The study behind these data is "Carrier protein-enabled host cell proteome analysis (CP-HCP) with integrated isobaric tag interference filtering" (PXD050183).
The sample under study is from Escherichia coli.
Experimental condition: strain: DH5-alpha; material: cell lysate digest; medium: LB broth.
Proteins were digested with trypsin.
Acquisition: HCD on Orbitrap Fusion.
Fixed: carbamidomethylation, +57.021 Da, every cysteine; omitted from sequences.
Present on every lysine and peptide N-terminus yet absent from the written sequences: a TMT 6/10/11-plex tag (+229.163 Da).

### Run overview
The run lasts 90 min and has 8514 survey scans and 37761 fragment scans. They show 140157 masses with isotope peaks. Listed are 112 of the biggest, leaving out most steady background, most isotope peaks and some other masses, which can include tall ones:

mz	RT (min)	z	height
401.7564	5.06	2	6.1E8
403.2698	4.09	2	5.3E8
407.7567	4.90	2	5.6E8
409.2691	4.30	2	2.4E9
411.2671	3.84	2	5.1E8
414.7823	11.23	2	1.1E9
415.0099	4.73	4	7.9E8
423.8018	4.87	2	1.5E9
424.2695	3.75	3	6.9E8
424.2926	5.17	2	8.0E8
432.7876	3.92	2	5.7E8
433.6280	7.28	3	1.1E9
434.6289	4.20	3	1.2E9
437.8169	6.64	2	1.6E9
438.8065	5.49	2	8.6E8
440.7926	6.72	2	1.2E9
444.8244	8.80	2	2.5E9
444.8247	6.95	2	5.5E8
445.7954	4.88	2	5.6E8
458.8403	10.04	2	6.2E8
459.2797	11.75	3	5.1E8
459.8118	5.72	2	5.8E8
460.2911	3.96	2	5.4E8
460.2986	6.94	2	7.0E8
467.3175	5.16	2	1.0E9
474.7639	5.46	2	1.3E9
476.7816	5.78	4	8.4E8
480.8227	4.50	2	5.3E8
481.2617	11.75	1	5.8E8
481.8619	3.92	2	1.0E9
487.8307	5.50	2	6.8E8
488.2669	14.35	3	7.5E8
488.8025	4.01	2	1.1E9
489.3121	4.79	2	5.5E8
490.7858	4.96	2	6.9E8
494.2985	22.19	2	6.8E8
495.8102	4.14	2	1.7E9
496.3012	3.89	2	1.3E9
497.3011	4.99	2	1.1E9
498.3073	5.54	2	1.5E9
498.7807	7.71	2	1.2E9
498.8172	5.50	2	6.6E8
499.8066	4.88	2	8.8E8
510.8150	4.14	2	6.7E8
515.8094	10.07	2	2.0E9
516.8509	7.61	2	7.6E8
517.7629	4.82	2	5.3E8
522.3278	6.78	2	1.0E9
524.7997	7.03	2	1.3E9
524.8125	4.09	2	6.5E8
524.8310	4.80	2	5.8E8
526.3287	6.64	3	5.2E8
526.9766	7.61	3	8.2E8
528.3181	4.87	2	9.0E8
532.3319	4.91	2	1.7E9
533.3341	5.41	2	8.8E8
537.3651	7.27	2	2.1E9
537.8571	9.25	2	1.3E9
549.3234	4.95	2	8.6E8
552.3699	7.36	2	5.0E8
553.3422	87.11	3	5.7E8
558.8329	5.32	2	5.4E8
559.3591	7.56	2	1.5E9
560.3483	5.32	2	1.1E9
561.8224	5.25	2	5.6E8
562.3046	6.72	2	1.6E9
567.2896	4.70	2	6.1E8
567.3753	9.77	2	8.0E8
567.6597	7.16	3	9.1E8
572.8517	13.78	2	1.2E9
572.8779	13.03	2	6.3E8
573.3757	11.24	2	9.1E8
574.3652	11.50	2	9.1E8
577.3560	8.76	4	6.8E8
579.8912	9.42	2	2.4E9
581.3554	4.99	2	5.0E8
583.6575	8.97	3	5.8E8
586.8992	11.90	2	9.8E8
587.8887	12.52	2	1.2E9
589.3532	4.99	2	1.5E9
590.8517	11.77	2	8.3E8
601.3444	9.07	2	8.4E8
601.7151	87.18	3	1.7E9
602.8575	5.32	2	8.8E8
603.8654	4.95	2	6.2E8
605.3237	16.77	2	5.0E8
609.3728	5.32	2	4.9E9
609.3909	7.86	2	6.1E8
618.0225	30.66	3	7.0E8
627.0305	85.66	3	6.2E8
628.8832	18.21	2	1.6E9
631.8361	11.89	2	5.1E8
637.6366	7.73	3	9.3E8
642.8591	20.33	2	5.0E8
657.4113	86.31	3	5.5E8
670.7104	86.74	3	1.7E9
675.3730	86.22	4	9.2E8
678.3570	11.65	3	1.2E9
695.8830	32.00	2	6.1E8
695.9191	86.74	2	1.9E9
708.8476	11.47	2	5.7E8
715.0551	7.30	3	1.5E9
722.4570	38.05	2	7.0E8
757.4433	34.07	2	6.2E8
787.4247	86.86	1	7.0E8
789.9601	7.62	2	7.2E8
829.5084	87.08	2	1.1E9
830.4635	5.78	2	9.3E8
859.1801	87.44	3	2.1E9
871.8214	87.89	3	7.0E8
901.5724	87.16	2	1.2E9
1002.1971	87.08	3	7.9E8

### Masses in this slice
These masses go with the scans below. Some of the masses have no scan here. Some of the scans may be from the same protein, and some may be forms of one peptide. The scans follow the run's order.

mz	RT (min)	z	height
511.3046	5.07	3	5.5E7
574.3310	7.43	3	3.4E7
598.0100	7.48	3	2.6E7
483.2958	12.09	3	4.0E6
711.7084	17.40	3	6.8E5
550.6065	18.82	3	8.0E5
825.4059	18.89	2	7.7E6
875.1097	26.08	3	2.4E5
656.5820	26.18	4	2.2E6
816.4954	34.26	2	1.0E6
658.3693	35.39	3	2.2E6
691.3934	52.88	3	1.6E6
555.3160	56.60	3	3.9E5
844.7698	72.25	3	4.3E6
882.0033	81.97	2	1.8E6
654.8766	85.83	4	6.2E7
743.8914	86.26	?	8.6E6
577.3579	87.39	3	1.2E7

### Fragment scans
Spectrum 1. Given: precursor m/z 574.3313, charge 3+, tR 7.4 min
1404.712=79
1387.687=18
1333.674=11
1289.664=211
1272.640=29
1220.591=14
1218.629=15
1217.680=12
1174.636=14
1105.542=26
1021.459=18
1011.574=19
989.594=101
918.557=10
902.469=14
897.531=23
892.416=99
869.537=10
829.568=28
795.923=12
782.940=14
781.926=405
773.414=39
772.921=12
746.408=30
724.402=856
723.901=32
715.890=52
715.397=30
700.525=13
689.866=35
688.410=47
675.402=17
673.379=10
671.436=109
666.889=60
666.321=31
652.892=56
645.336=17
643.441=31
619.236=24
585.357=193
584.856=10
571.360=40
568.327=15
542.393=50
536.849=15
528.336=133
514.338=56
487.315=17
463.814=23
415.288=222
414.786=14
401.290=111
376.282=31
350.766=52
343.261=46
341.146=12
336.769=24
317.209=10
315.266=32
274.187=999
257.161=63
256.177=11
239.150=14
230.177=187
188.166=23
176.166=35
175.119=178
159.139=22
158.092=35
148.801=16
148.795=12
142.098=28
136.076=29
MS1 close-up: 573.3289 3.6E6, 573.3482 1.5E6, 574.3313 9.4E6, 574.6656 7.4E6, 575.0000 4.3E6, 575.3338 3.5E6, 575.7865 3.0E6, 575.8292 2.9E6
Sequence: LKEPENYDVR, very strong
Source protein: NADPH-dependent aldehyde reductase YqhD (yqhD, Q46856)
Assignments: 175.12 [y1], 274.19 [y2], 666.32 [y5], 892.42 [y7], 1021.46 [y8], 689.87 [y9^2], 343.26 [b1], 700.53 [b2], 350.77 [b2^2], 829.57 [b3], 415.29 [b3^2], 463.81 [b4^2], 528.34 [b5^2], 585.36 [b6^2], 666.89 [b7^2], 724.40 [b8^2], 158.09 [y1-NH3], 257.16 [y2-NH3], 715.40 [b8-H2O^2], 715.89 [b8-NH3^2], 315.27 [a1], 568.33 [precursor-H2O^3], 487.32 [KE internal], 136.08 [Imm-Y]

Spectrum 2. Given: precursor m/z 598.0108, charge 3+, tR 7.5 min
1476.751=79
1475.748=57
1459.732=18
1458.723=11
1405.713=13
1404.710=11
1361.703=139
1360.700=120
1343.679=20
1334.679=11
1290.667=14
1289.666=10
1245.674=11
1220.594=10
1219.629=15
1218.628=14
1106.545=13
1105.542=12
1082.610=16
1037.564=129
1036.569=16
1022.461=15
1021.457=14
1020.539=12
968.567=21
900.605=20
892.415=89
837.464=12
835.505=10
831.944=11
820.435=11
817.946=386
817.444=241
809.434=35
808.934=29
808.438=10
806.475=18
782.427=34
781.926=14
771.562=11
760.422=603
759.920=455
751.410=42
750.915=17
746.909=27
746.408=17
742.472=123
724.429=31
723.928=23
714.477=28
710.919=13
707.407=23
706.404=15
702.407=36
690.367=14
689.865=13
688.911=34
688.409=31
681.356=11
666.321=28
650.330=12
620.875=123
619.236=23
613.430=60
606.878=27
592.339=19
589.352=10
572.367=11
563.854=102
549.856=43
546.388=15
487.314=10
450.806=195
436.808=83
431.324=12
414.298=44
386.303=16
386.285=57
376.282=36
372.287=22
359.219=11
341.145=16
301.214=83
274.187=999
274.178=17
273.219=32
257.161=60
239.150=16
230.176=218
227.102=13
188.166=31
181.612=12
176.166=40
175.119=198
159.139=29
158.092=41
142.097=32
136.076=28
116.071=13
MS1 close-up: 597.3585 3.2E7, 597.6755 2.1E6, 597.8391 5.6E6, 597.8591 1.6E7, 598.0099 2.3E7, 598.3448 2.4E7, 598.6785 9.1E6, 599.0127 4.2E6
Against scan 1, the neutral mass is about 71.04 Da heavier. The peaks in common include scan 1's y1, y2, y5, y7, y8 and y9^2. Moved by the same mass, divided by the ion's charge: that scan's b1 to 414.30 (b2 here), b2 to 771.56 (b3 here), b2^2 to 386.29 (b3^2 here), b3 to 900.61 (b4 here), b3^2 to 450.81 (b4^2 here).
Sequence: ALKEPENYDVR, very strong
Source protein: NADPH-dependent aldehyde reductase YqhD (yqhD, Q46856)
Assignments: 175.12 [y1], 274.19 [y2], 666.32 [y5], 892.42 [y7], 1021.46 [y8], 689.87 [y9^2], 746.41 [y10^2], 301.21 [b1], 414.30 [b2], 771.56 [b3], 386.29 [b3^2], 900.61 [b4], 450.81 [b4^2], 563.85 [b6^2], 620.88 [b7^2], 702.41 [b8^2], 759.92 [b9^2], 809.43 [b10^2], 158.09 [y1-NH3], 257.16 [y2-NH3], 1360.70 [y9-H2O], 1361.70 [y9-NH3], 681.36 [y9-NH3^2], 750.92 [b9-H2O^2], 751.41 [b9-NH3^2], 273.22 [a1], 386.30 [a2], 592.34 [precursor-NH3^3], 227.10 [EP internal], 341.15 [PEN internal], 487.31 [KE internal], 136.08 [Imm-Y], 690.37 [y9^2 M+1], 746.91 [y10^2 M+1], 760.42 [b9^2 M+1], 1022.46 [y8 M+1]

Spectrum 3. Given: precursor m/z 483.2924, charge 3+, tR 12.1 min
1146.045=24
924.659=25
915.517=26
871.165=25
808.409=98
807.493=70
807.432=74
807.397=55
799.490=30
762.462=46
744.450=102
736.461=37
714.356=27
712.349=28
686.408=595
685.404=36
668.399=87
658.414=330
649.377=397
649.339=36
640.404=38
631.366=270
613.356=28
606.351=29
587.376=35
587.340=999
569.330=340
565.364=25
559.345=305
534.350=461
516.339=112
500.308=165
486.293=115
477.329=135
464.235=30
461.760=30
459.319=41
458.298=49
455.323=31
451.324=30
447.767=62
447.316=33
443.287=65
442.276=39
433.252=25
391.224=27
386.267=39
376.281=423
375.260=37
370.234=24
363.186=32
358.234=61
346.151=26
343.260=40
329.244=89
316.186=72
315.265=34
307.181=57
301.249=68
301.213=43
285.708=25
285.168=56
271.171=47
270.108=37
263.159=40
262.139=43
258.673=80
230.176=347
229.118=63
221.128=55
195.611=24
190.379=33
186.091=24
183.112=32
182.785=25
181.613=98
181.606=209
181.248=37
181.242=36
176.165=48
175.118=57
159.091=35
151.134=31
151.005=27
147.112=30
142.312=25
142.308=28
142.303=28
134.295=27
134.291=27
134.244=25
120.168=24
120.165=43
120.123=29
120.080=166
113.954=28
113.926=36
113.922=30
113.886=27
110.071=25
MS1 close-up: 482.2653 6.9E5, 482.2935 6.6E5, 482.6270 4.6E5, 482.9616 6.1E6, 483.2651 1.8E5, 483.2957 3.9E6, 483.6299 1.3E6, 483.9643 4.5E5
Sequence: VGGGSVLDGTK, very strong
Source protein: NADPH-dependent aldehyde reductase YqhD (yqhD, Q46856)
Assignments: 376.28 [y1], 477.33 [y2], 534.35 [y3], 649.38 [y4], 762.46 [y5], 329.24 [b1], 386.27 [b2], 443.29 [b3], 500.31 [b4], 587.34 [b5], 686.41 [b6], 799.49 [b7], 459.32 [y2-H2O], 516.34 [y3-H2O], 258.67 [y3-H2O^2], 631.37 [y4-H2O], 316.19 [y4-H2O^2], 744.45 [y5-H2O], 569.33 [b5-H2O], 668.40 [b6-H2O], 301.25 [a1], 559.35 [a5], 658.41 [a6]

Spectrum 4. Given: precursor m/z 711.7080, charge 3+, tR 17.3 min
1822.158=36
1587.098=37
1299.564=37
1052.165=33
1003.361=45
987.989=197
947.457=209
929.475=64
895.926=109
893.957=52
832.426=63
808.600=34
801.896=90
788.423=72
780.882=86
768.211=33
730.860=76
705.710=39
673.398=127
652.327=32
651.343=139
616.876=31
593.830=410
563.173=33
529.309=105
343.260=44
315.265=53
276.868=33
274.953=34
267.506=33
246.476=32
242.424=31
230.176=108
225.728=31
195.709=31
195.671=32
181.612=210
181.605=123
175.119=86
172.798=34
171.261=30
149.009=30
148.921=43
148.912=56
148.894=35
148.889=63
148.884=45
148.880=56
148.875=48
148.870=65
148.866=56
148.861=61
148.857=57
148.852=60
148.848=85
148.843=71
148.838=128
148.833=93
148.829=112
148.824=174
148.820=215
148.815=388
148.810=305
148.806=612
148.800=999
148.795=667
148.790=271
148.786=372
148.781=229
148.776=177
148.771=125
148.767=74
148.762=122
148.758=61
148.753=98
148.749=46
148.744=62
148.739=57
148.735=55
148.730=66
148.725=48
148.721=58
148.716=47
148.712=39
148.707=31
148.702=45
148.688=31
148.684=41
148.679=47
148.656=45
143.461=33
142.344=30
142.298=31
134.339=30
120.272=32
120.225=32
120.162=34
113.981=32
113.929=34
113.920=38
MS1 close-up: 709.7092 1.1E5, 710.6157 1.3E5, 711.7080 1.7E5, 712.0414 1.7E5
Sequence: ITEGSDDERIDAAIAATR, very strong
Source protein: NADPH-dependent aldehyde reductase YqhD (yqhD, Q46856)
Assignments: 175.12 [y1], 673.40 [y7], 788.42 [y8], 529.31 [y10^2], 593.83 [y11^2], 651.34 [y12^2], 780.88 [y15^2], 895.93 [y17^2], 343.26 [b1], 832.43 [b6], 947.46 [b7], 730.86 [b11^2], 801.90 [b13^2], 893.96 [b15^2], 929.48 [b16^2], 315.27 [a1], 705.71 [precursor-H2O^3]

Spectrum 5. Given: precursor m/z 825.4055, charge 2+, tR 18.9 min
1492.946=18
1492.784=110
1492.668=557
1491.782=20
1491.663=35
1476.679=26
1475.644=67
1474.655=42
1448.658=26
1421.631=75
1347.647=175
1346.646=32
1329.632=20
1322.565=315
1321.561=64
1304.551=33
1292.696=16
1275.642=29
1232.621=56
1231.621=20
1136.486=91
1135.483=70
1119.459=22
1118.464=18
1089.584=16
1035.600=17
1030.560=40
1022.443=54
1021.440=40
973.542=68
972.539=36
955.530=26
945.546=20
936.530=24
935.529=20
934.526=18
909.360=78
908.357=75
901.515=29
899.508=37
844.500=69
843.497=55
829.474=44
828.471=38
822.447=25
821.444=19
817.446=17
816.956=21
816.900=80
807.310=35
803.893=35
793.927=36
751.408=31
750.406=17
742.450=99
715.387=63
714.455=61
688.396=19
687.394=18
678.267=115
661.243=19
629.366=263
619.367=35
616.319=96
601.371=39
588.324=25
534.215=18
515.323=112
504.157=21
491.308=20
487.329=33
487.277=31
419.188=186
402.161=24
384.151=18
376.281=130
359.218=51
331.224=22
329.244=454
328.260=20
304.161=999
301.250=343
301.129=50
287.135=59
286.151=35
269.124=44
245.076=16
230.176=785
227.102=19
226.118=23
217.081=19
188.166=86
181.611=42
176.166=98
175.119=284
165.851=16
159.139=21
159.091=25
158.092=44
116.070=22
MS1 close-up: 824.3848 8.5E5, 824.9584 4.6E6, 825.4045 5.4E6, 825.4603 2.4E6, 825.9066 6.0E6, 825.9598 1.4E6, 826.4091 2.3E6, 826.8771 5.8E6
Sequence: VWNITEGSDDER, very strong
Source protein: NADPH-dependent aldehyde reductase YqhD (yqhD, Q46856)
Assignments: 175.12 [y1], 304.16 [y2], 419.19 [y3], 534.22 [y4], 678.27 [y6], 807.31 [y7], 908.36 [y8], 1021.44 [y9], 1135.48 [y10], 1321.56 [y11], 515.32 [b2], 629.37 [b3], 742.45 [b4], 843.50 [b5], 972.54 [b6], 1231.62 [b9], 1346.65 [b10], 158.09 [y1-NH3], 286.15 [y2-H2O], 287.14 [y2-NH3], 402.16 [y3-NH3], 661.24 [y6-NH3], 1118.46 [y10-NH3], 1304.55 [y11-NH3], 487.33 [a2], 601.37 [a3], 217.08 [DE-CO internal], 245.08 [DE internal], 301.13 [WN internal], 159.09 [Imm-W], 909.36 [y8 M+1], 1119.46 [y10-NH3 M+1], 1136.49 [y10 M+1]

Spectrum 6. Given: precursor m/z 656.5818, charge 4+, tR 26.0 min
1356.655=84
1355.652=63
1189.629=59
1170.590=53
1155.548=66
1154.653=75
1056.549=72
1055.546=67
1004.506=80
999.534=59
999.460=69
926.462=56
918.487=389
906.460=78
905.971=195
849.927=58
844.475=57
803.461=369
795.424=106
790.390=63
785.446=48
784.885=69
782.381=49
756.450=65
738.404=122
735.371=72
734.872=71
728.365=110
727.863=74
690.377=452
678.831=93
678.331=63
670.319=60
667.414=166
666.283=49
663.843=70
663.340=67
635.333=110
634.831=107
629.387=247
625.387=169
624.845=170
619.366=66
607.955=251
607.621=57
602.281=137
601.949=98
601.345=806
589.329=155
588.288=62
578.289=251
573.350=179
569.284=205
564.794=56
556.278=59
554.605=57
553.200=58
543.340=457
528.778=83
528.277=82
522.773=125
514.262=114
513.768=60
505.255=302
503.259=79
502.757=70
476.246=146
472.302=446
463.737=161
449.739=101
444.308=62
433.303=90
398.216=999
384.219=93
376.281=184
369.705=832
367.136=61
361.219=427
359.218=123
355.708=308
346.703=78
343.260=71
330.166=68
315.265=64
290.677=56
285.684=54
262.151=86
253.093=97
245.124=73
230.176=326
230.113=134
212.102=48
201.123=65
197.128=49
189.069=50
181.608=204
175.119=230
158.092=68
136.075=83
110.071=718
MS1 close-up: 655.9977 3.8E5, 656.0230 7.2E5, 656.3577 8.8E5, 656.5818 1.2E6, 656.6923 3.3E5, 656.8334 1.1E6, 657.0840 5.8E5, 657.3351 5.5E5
Sequence: LEEHGMTQLGENHDITLDVSR, very strong
Source protein: NADPH-dependent aldehyde reductase YqhD (yqhD, Q46856)
Assignments: 175.12 [y1], 262.15 [y2], 361.22 [y3], 476.25 [y4], 589.33 [y5], 690.38 [y6], 803.46 [y7], 918.49 [y8], 1055.55 [y9], 528.28 [y9^2], 1355.65 [y12], 678.33 [y12^2], 734.87 [y13^2], 343.26 [b1], 472.30 [b2], 601.35 [b3], 738.40 [b4], 369.71 [b4^2], 795.42 [b5], 398.22 [b5^2], 926.46 [b6], 463.74 [b6^2], 514.26 [b7^2], 1155.55 [b8], 578.29 [b8^2], 634.83 [b9^2], 663.34 [b10^2], 727.86 [b11^2], 784.89 [b12^2], 569.28 [b13^3], 607.62 [b14^3], 158.09 [y1-NH3], 245.12 [y2-NH3], 230.11 [y4-NH3^2], 785.45 [y7-H2O], 790.39 [y14-NH3^2], 505.26 [b7-H2O^2], 315.27 [a1], 444.31 [a2], 573.35 [a3], 189.07 [GM internal], 253.09 [HD internal], 330.17 [DIT internal], 367.14 [NHD internal], 110.07 [Imm-H], 528.78 [y9^2 M+1], 635.33 [b9^2 M+1], 663.84 [b10^2 M+1], 678.83 [y12^2 M+1], 728.37 [b11^2 M+1], 735.37 [y13^2 M+1], 1056.55 [y9 M+1], 1356.66 [y12 M+1]

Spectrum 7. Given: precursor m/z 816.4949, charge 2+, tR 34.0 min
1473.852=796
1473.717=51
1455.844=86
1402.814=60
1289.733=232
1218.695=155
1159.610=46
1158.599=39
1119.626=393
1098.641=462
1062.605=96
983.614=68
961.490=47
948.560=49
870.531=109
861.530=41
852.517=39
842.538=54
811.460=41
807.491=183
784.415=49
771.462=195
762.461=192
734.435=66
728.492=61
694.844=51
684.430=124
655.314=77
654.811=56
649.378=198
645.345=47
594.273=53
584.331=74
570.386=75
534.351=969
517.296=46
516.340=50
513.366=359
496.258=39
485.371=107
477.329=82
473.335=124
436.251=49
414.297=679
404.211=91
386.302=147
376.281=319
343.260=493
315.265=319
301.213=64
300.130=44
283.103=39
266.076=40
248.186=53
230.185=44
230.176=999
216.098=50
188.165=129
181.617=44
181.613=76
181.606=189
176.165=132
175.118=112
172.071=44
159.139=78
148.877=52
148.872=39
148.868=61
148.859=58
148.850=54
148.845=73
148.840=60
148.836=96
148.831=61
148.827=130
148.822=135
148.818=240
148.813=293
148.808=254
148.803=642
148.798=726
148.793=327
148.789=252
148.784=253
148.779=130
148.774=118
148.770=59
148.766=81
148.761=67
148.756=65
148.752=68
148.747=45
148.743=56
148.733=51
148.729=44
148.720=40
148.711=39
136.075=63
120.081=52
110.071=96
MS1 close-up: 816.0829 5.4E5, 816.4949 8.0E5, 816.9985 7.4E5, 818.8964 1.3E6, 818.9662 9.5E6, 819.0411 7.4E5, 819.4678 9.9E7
Relative to scan 3, this peptide measures about 184.12 Da heavier. Recurring here: scan 3's y1, y2, y3, y4 and y5. Shifted by that mass: that scan's b1 to 513.37 (b3 here), b2 to 570.39 (b4 here), b4 to 684.43 (b6 here), b5 to 771.46 (b7 here), b6 to 870.53 (b8 here).
Sequence: LAVGGGSVLDGTK, very strong
Source protein: NADPH-dependent aldehyde reductase YqhD (yqhD, Q46856)
Assignments: 376.28 [y1], 477.33 [y2], 534.35 [y3], 649.38 [y4], 762.46 [y5], 861.53 [y6], 948.56 [y7], 1062.61 [y9], 1119.63 [y10], 1218.70 [y11], 1289.73 [y12], 343.26 [b1], 414.30 [b2], 513.37 [b3], 570.39 [b4], 684.43 [b6], 771.46 [b7], 870.53 [b8], 983.61 [b9], 1098.64 [b10], 516.34 [y3-H2O], 852.52 [b8-H2O], 315.27 [a1], 386.30 [a2], 485.37 [a3], 842.54 [a8], 807.49 [precursor-H2O^2], 172.07 [GGG internal]

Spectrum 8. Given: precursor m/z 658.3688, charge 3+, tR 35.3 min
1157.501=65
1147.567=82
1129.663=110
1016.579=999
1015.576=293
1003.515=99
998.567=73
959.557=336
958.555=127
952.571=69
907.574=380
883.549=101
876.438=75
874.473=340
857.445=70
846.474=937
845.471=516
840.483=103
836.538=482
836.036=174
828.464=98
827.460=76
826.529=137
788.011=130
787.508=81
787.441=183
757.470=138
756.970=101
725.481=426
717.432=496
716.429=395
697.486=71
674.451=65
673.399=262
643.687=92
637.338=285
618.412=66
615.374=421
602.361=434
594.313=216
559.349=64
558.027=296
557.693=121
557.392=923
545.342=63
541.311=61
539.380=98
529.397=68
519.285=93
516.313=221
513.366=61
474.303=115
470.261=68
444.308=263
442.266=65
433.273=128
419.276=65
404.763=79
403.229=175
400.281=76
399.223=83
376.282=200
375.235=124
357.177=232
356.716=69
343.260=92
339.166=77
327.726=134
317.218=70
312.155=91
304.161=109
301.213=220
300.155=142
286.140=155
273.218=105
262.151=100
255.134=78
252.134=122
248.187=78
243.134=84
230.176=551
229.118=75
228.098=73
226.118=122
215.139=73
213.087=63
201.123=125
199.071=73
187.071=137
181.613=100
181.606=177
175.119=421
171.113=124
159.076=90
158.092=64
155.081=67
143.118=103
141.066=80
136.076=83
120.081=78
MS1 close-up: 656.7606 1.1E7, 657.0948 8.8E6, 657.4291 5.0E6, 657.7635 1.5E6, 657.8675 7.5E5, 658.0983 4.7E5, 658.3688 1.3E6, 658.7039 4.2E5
Sequence: LTLPATGSESNAGAVISR, very strong
Source protein: NADPH-dependent aldehyde reductase YqhD (yqhD, Q46856)
Assignments: 175.12 [y1], 262.15 [y2], 375.24 [y3], 474.30 [y4], 545.34 [y5], 602.36 [y6], 673.40 [y7], 787.44 [y8], 874.47 [y9], 1003.52 [y10], 1147.57 [y12], 725.48 [b5], 826.53 [b6], 883.55 [b7], 158.09 [y1-NH3], 857.45 [y9-NH3], 539.38 [b3-H2O], 952.57 [b8-H2O]

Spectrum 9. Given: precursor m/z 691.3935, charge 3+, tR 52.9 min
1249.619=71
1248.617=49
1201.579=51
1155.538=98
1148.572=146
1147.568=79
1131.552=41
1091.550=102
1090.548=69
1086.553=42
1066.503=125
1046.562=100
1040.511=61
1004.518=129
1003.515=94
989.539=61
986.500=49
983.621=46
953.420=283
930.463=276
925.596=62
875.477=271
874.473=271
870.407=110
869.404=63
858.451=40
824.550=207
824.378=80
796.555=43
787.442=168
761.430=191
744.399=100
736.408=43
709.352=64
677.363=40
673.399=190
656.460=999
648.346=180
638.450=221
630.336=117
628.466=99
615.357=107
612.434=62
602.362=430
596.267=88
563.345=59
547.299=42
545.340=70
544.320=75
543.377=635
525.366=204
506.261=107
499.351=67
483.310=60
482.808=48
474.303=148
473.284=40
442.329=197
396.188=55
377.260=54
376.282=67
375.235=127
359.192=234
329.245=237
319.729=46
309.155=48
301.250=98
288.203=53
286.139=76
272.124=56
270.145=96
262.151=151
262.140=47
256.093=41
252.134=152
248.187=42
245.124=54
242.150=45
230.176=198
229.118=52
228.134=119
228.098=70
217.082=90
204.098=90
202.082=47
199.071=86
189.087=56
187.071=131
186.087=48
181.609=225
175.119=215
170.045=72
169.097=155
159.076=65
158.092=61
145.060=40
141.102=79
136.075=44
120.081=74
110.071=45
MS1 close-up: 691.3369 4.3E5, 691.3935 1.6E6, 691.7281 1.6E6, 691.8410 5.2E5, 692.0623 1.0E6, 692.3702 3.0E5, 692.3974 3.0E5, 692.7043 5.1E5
Compared with scan 8, this peptide measures about 99.07 Da heavier. The peaks in common include that scan's y4, y5, y6, y7, y8, y9, y10 and y12. Moved by the same mass: scan 8's b5 to 824.55 (b6 here), b6 to 925.60 (b7 here).
Sequence: VLTLPATGSESNAGAVISR, very strong
Source protein: NADPH-dependent aldehyde reductase YqhD (yqhD, Q46856)
Assignments: 175.12 [y1], 262.15 [y2], 375.24 [y3], 474.30 [y4], 545.34 [y5], 602.36 [y6], 673.40 [y7], 787.44 [y8], 874.47 [y9], 1003.52 [y10], 1090.55 [y11], 1147.57 [y12], 1248.62 [y13], 656.46 [b4], 824.55 [b6], 925.60 [b7], 158.09 [y1-NH3], 245.12 [y2-NH3], 141.10 [PA-CO internal], 145.06 [GS internal], 159.08 [TG internal], 169.10 [PA internal], 186.09 [NA internal], 189.09 [SE-CO internal], 199.07 [SE-H2O internal], 202.08 [SN internal], 217.08 [SE internal], 228.13 [GAV internal], 252.13 [PAT-H2O internal], 270.15 [PAT internal], 875.48 [y9 M+1], 1249.62 [y13 M+1]

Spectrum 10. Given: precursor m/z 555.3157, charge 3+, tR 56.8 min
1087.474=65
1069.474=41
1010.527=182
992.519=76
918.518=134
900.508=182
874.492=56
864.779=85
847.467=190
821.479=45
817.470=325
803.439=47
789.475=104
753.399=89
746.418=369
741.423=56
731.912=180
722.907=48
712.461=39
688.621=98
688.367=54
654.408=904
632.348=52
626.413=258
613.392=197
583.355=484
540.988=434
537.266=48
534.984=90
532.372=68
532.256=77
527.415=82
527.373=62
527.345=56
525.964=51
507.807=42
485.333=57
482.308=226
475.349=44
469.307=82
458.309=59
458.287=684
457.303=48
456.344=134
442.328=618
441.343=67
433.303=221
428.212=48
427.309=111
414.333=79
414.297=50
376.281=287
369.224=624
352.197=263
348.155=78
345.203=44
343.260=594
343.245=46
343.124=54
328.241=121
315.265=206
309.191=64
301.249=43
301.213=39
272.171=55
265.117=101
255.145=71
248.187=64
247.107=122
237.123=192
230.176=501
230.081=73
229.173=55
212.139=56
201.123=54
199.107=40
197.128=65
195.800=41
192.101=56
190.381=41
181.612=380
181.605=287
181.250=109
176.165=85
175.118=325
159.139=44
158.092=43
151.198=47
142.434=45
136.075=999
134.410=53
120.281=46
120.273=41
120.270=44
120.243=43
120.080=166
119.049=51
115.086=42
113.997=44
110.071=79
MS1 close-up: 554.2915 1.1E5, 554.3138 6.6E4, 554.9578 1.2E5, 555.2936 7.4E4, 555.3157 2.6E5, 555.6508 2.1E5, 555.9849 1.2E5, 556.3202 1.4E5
Sequence: LDPVYTYTLPPR, very strong
Source protein: NADPH-dependent aldehyde reductase YqhD (yqhD, Q46856)
Assignments: 175.12 [y1], 272.17 [y2], 369.22 [y3], 482.31 [y4], 583.36 [y5], 746.42 [y6], 847.47 [y7], 1010.53 [y8], 458.29 [b2], 654.41 [b4], 817.47 [b5], 918.52 [b6], 158.09 [y1-NH3], 255.15 [y2-NH3], 352.20 [y3-NH3], 992.52 [y8-H2O], 900.51 [b6-H2O], 527.35 [a3], 789.48 [a5], 197.13 [PV internal], 237.12 [YT-CO internal], 247.11 [YT-H2O internal], 265.12 [YT internal], 136.08 [Imm-Y]

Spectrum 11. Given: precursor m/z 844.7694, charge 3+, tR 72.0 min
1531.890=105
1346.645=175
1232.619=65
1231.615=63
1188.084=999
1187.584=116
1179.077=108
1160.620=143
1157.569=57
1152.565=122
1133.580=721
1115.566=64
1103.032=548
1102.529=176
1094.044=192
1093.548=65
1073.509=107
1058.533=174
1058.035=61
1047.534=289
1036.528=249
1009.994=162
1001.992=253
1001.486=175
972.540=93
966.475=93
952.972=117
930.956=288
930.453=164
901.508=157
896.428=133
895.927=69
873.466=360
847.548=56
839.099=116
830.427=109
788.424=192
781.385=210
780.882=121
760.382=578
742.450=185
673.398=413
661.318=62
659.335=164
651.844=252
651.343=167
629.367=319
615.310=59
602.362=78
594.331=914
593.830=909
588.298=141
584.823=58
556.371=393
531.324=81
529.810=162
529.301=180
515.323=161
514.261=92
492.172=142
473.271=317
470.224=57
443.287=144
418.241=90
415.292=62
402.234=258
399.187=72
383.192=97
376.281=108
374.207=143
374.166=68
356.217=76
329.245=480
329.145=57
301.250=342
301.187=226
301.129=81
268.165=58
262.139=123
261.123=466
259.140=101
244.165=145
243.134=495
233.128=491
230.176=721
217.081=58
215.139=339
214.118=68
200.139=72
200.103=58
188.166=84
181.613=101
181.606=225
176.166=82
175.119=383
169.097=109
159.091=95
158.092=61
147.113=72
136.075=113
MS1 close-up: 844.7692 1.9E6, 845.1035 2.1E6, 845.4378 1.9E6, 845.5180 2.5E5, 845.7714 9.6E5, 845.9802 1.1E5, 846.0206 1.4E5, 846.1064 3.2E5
Relative to scan 4, this peptide measures about 399.18 Da heavier. Recurring here: that scan's y1, y7, y8, y11^2, y12^2, y15^2 and y17^2. Shifted by that mass, divided by the ion's charge: scan 4's b1 to 742.45 (b4 here), b6 to 1231.62 (b9 here), b7 to 1346.65 (b10 here), b11^2 to 930.45 (b14^2 here), b13^2 to 1001.49 (b16^2 here).
Sequence: VWNITEGSDDERIDAAIAATR, very strong
Source protein: NADPH-dependent aldehyde reductase YqhD (yqhD, Q46856)
Assignments: 175.12 [y1], 418.24 [y4], 531.32 [y5], 602.36 [y6], 673.40 [y7], 788.42 [y8], 901.51 [y9], 593.83 [y11^2], 651.34 [y12^2], 780.88 [y15^2], 895.93 [y17^2], 1102.53 [y20^2], 515.32 [b2], 629.37 [b3], 742.45 [b4], 972.54 [b6], 1231.62 [b9], 1346.65 [b10], 930.45 [b14^2], 1001.49 [b16^2], 1058.04 [b17^2], 1093.55 [b18^2], 158.09 [y1-NH3], 259.14 [y2-NH3], 584.82 [y11-H2O^2], 839.10 [precursor-NH3^3], 514.26 [DERI internal], 159.09 [Imm-W], 594.33 [y11^2 M+1], 651.84 [y12^2 M+1], 781.39 [y15^2 M+1], 896.43 [y17^2 M+1], 930.96 [b14^2 M+1], 1001.99 [b16^2 M+1], 1232.62 [b9 M+1]

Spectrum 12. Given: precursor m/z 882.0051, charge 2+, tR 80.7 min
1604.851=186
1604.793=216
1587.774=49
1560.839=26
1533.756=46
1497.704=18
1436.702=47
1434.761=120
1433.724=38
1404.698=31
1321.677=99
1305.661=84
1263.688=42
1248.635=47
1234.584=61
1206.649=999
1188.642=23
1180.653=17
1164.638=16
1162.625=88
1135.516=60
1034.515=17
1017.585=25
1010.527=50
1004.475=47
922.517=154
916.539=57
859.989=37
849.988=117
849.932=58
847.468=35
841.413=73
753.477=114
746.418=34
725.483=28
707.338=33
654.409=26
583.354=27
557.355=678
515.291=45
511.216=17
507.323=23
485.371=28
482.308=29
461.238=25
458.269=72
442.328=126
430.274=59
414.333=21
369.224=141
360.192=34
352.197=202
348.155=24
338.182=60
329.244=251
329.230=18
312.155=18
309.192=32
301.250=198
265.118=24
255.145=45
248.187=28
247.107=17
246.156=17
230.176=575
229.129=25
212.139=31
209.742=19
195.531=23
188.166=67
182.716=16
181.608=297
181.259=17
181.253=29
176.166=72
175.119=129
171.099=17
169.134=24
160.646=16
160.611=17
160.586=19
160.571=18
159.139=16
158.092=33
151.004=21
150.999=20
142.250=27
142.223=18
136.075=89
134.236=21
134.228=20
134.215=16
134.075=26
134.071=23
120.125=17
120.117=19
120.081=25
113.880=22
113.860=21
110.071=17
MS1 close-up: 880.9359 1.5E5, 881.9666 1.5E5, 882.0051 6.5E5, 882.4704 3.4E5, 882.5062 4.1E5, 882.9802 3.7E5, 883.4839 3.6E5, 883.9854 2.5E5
Against scan 10, this peptide measures about 99.07 Da heavier. The peaks in common include scan 10's y1, y3, y4, y5, y6, y7 and y8. Moved by the same mass: that scan's b2 to 557.36 (b3 here), b4 to 753.48 (b5 here), b5 to 916.54 (b6 here), b6 to 1017.59 (b7 here).
Sequence: VLDPVYTYTLPPR, very strong
Source protein: NADPH-dependent aldehyde reductase YqhD (yqhD, Q46856)
Assignments: 175.12 [y1], 369.22 [y3], 482.31 [y4], 583.35 [y5], 746.42 [y6], 847.47 [y7], 1010.53 [y8], 1206.65 [y10], 1321.68 [y11], 1434.76 [y12], 329.24 [b1], 442.33 [b2], 557.36 [b3], 654.41 [b4], 753.48 [b5], 916.54 [b6], 1017.59 [b7], 1180.65 [b8], 158.09 [y1-NH3], 255.15 [y2-NH3], 352.20 [y3-NH3], 1188.64 [y10-H2O], 1162.63 [b8-H2O], 1263.69 [b9-H2O], 301.25 [a1], 414.33 [a2], 247.11 [YT-H2O internal], 265.12 [YT internal], 312.16 [DPV internal], 360.19 [PVY internal], 461.24 [PVYT internal], 136.08 [Imm-Y]

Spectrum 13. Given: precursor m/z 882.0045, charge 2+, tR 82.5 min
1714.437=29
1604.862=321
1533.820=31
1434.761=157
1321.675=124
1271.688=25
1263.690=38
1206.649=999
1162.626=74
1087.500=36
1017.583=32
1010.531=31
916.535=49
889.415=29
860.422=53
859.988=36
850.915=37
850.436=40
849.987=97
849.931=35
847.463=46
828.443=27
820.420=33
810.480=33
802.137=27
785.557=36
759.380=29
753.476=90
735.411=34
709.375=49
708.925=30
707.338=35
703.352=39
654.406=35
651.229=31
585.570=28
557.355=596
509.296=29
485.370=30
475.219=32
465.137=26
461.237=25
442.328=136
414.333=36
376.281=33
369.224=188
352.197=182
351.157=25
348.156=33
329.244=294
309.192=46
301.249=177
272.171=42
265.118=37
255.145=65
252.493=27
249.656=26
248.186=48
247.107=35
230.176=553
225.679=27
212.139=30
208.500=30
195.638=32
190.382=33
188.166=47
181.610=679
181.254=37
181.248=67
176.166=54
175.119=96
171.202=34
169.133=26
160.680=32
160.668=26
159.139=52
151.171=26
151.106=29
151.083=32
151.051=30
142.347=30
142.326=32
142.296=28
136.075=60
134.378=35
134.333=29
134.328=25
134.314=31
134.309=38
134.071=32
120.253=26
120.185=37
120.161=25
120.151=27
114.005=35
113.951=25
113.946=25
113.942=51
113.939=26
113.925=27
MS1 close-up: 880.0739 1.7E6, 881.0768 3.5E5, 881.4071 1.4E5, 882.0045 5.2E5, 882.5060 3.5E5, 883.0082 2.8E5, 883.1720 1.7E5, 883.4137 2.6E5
The same precursor as scan 12, but 2 min later. Recurring here: scan 12's b7, y1, y3, y7, y8, y10, y11 and y12.
Sequence: VLDPVYTYTLPPR, very strong
Source protein: NADPH-dependent aldehyde reductase YqhD (yqhD, Q46856)
Assignments: 175.12 [y1], 272.17 [y2], 369.22 [y3], 847.46 [y7], 1010.53 [y8], 1206.65 [y10], 1321.68 [y11], 1434.76 [y12], 329.24 [b1], 442.33 [b2], 557.36 [b3], 654.41 [b4], 753.48 [b5], 916.54 [b6], 1017.58 [b7], 255.15 [y2-NH3], 352.20 [y3-NH3], 709.38 [y12-NH3^2], 1162.63 [b8-H2O], 1263.69 [b9-H2O], 301.25 [a1], 414.33 [a2], 247.11 [YT-H2O internal], 265.12 [YT internal], 461.24 [PVYT internal], 475.22 [DPVY internal], 136.08 [Imm-Y]

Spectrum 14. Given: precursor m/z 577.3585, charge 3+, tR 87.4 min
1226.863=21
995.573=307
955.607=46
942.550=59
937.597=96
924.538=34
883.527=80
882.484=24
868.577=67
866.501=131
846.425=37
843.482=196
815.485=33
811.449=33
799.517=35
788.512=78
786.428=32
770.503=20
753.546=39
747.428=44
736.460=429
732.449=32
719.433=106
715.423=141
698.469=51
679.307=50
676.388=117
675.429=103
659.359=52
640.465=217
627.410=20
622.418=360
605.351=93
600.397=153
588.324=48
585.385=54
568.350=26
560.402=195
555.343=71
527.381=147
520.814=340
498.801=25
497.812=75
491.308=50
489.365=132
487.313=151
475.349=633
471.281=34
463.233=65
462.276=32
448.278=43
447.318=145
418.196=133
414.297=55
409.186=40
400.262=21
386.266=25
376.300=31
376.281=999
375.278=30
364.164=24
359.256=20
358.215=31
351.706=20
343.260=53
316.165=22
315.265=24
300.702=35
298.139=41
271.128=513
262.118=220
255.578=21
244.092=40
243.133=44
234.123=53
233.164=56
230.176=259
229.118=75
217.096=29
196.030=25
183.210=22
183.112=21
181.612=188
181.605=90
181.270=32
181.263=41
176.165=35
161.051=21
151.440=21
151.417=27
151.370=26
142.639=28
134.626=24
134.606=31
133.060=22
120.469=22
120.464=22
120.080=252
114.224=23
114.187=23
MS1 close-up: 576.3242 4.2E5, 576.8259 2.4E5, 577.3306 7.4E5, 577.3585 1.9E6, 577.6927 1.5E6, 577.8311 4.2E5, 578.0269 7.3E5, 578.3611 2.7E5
Sequence: TGVLDQVLDALK, very strong
Source protein: NADPH-dependent aldehyde reductase YqhD (yqhD, Q46856)
Assignments: 376.28 [y1], 489.37 [y2], 560.40 [y3], 675.43 [y4], 788.51 [y5], 448.28 [y10^3], 487.31 [b3], 600.40 [b4], 715.42 [b5], 843.48 [b6], 942.55 [b7], 359.26 [y1-NH3], 770.50 [y5-H2O], 924.54 [b7-H2O], 815.49 [a6]

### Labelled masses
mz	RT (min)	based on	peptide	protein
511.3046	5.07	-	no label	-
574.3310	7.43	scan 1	LKEPENYDVR	yqhD
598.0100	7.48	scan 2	ALKEPENYDVR	yqhD
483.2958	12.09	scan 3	VGGGSVLDGTK	yqhD
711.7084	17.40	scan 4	ITEGSDDERIDAAIAATR	yqhD
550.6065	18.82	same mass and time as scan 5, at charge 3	VWNITEGSDDER	yqhD
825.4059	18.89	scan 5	VWNITEGSDDER	yqhD
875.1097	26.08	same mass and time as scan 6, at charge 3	LEEHGMTQLGENHDITLDVSR	yqhD
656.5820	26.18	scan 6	LEEHGMTQLGENHDITLDVSR	yqhD
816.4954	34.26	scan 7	LAVGGGSVLDGTK	yqhD
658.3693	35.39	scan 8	LTLPATGSESNAGAVISR	yqhD
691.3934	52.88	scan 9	VLTLPATGSESNAGAVISR	yqhD
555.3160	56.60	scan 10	LDPVYTYTLPPR	yqhD
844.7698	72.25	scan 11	VWNITEGSDDERIDAAIAATR	yqhD
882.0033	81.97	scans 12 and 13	VLDPVYTYTLPPR	yqhD
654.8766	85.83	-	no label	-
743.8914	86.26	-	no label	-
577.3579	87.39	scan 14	TGVLDQVLDALK	yqhD

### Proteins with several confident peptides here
- Scans 1, 2, 3, 4, 5, 6, 7, 8, 9, 10, 11, 12, 13 and 14: 13 peptides of NADPH-dependent aldehyde reductase YqhD (yqhD, Q46856). These scans cover residues 44-55, 90-102, 136-154, 174-186, 231-241, 311-331 and 360-380 of its 387 residues.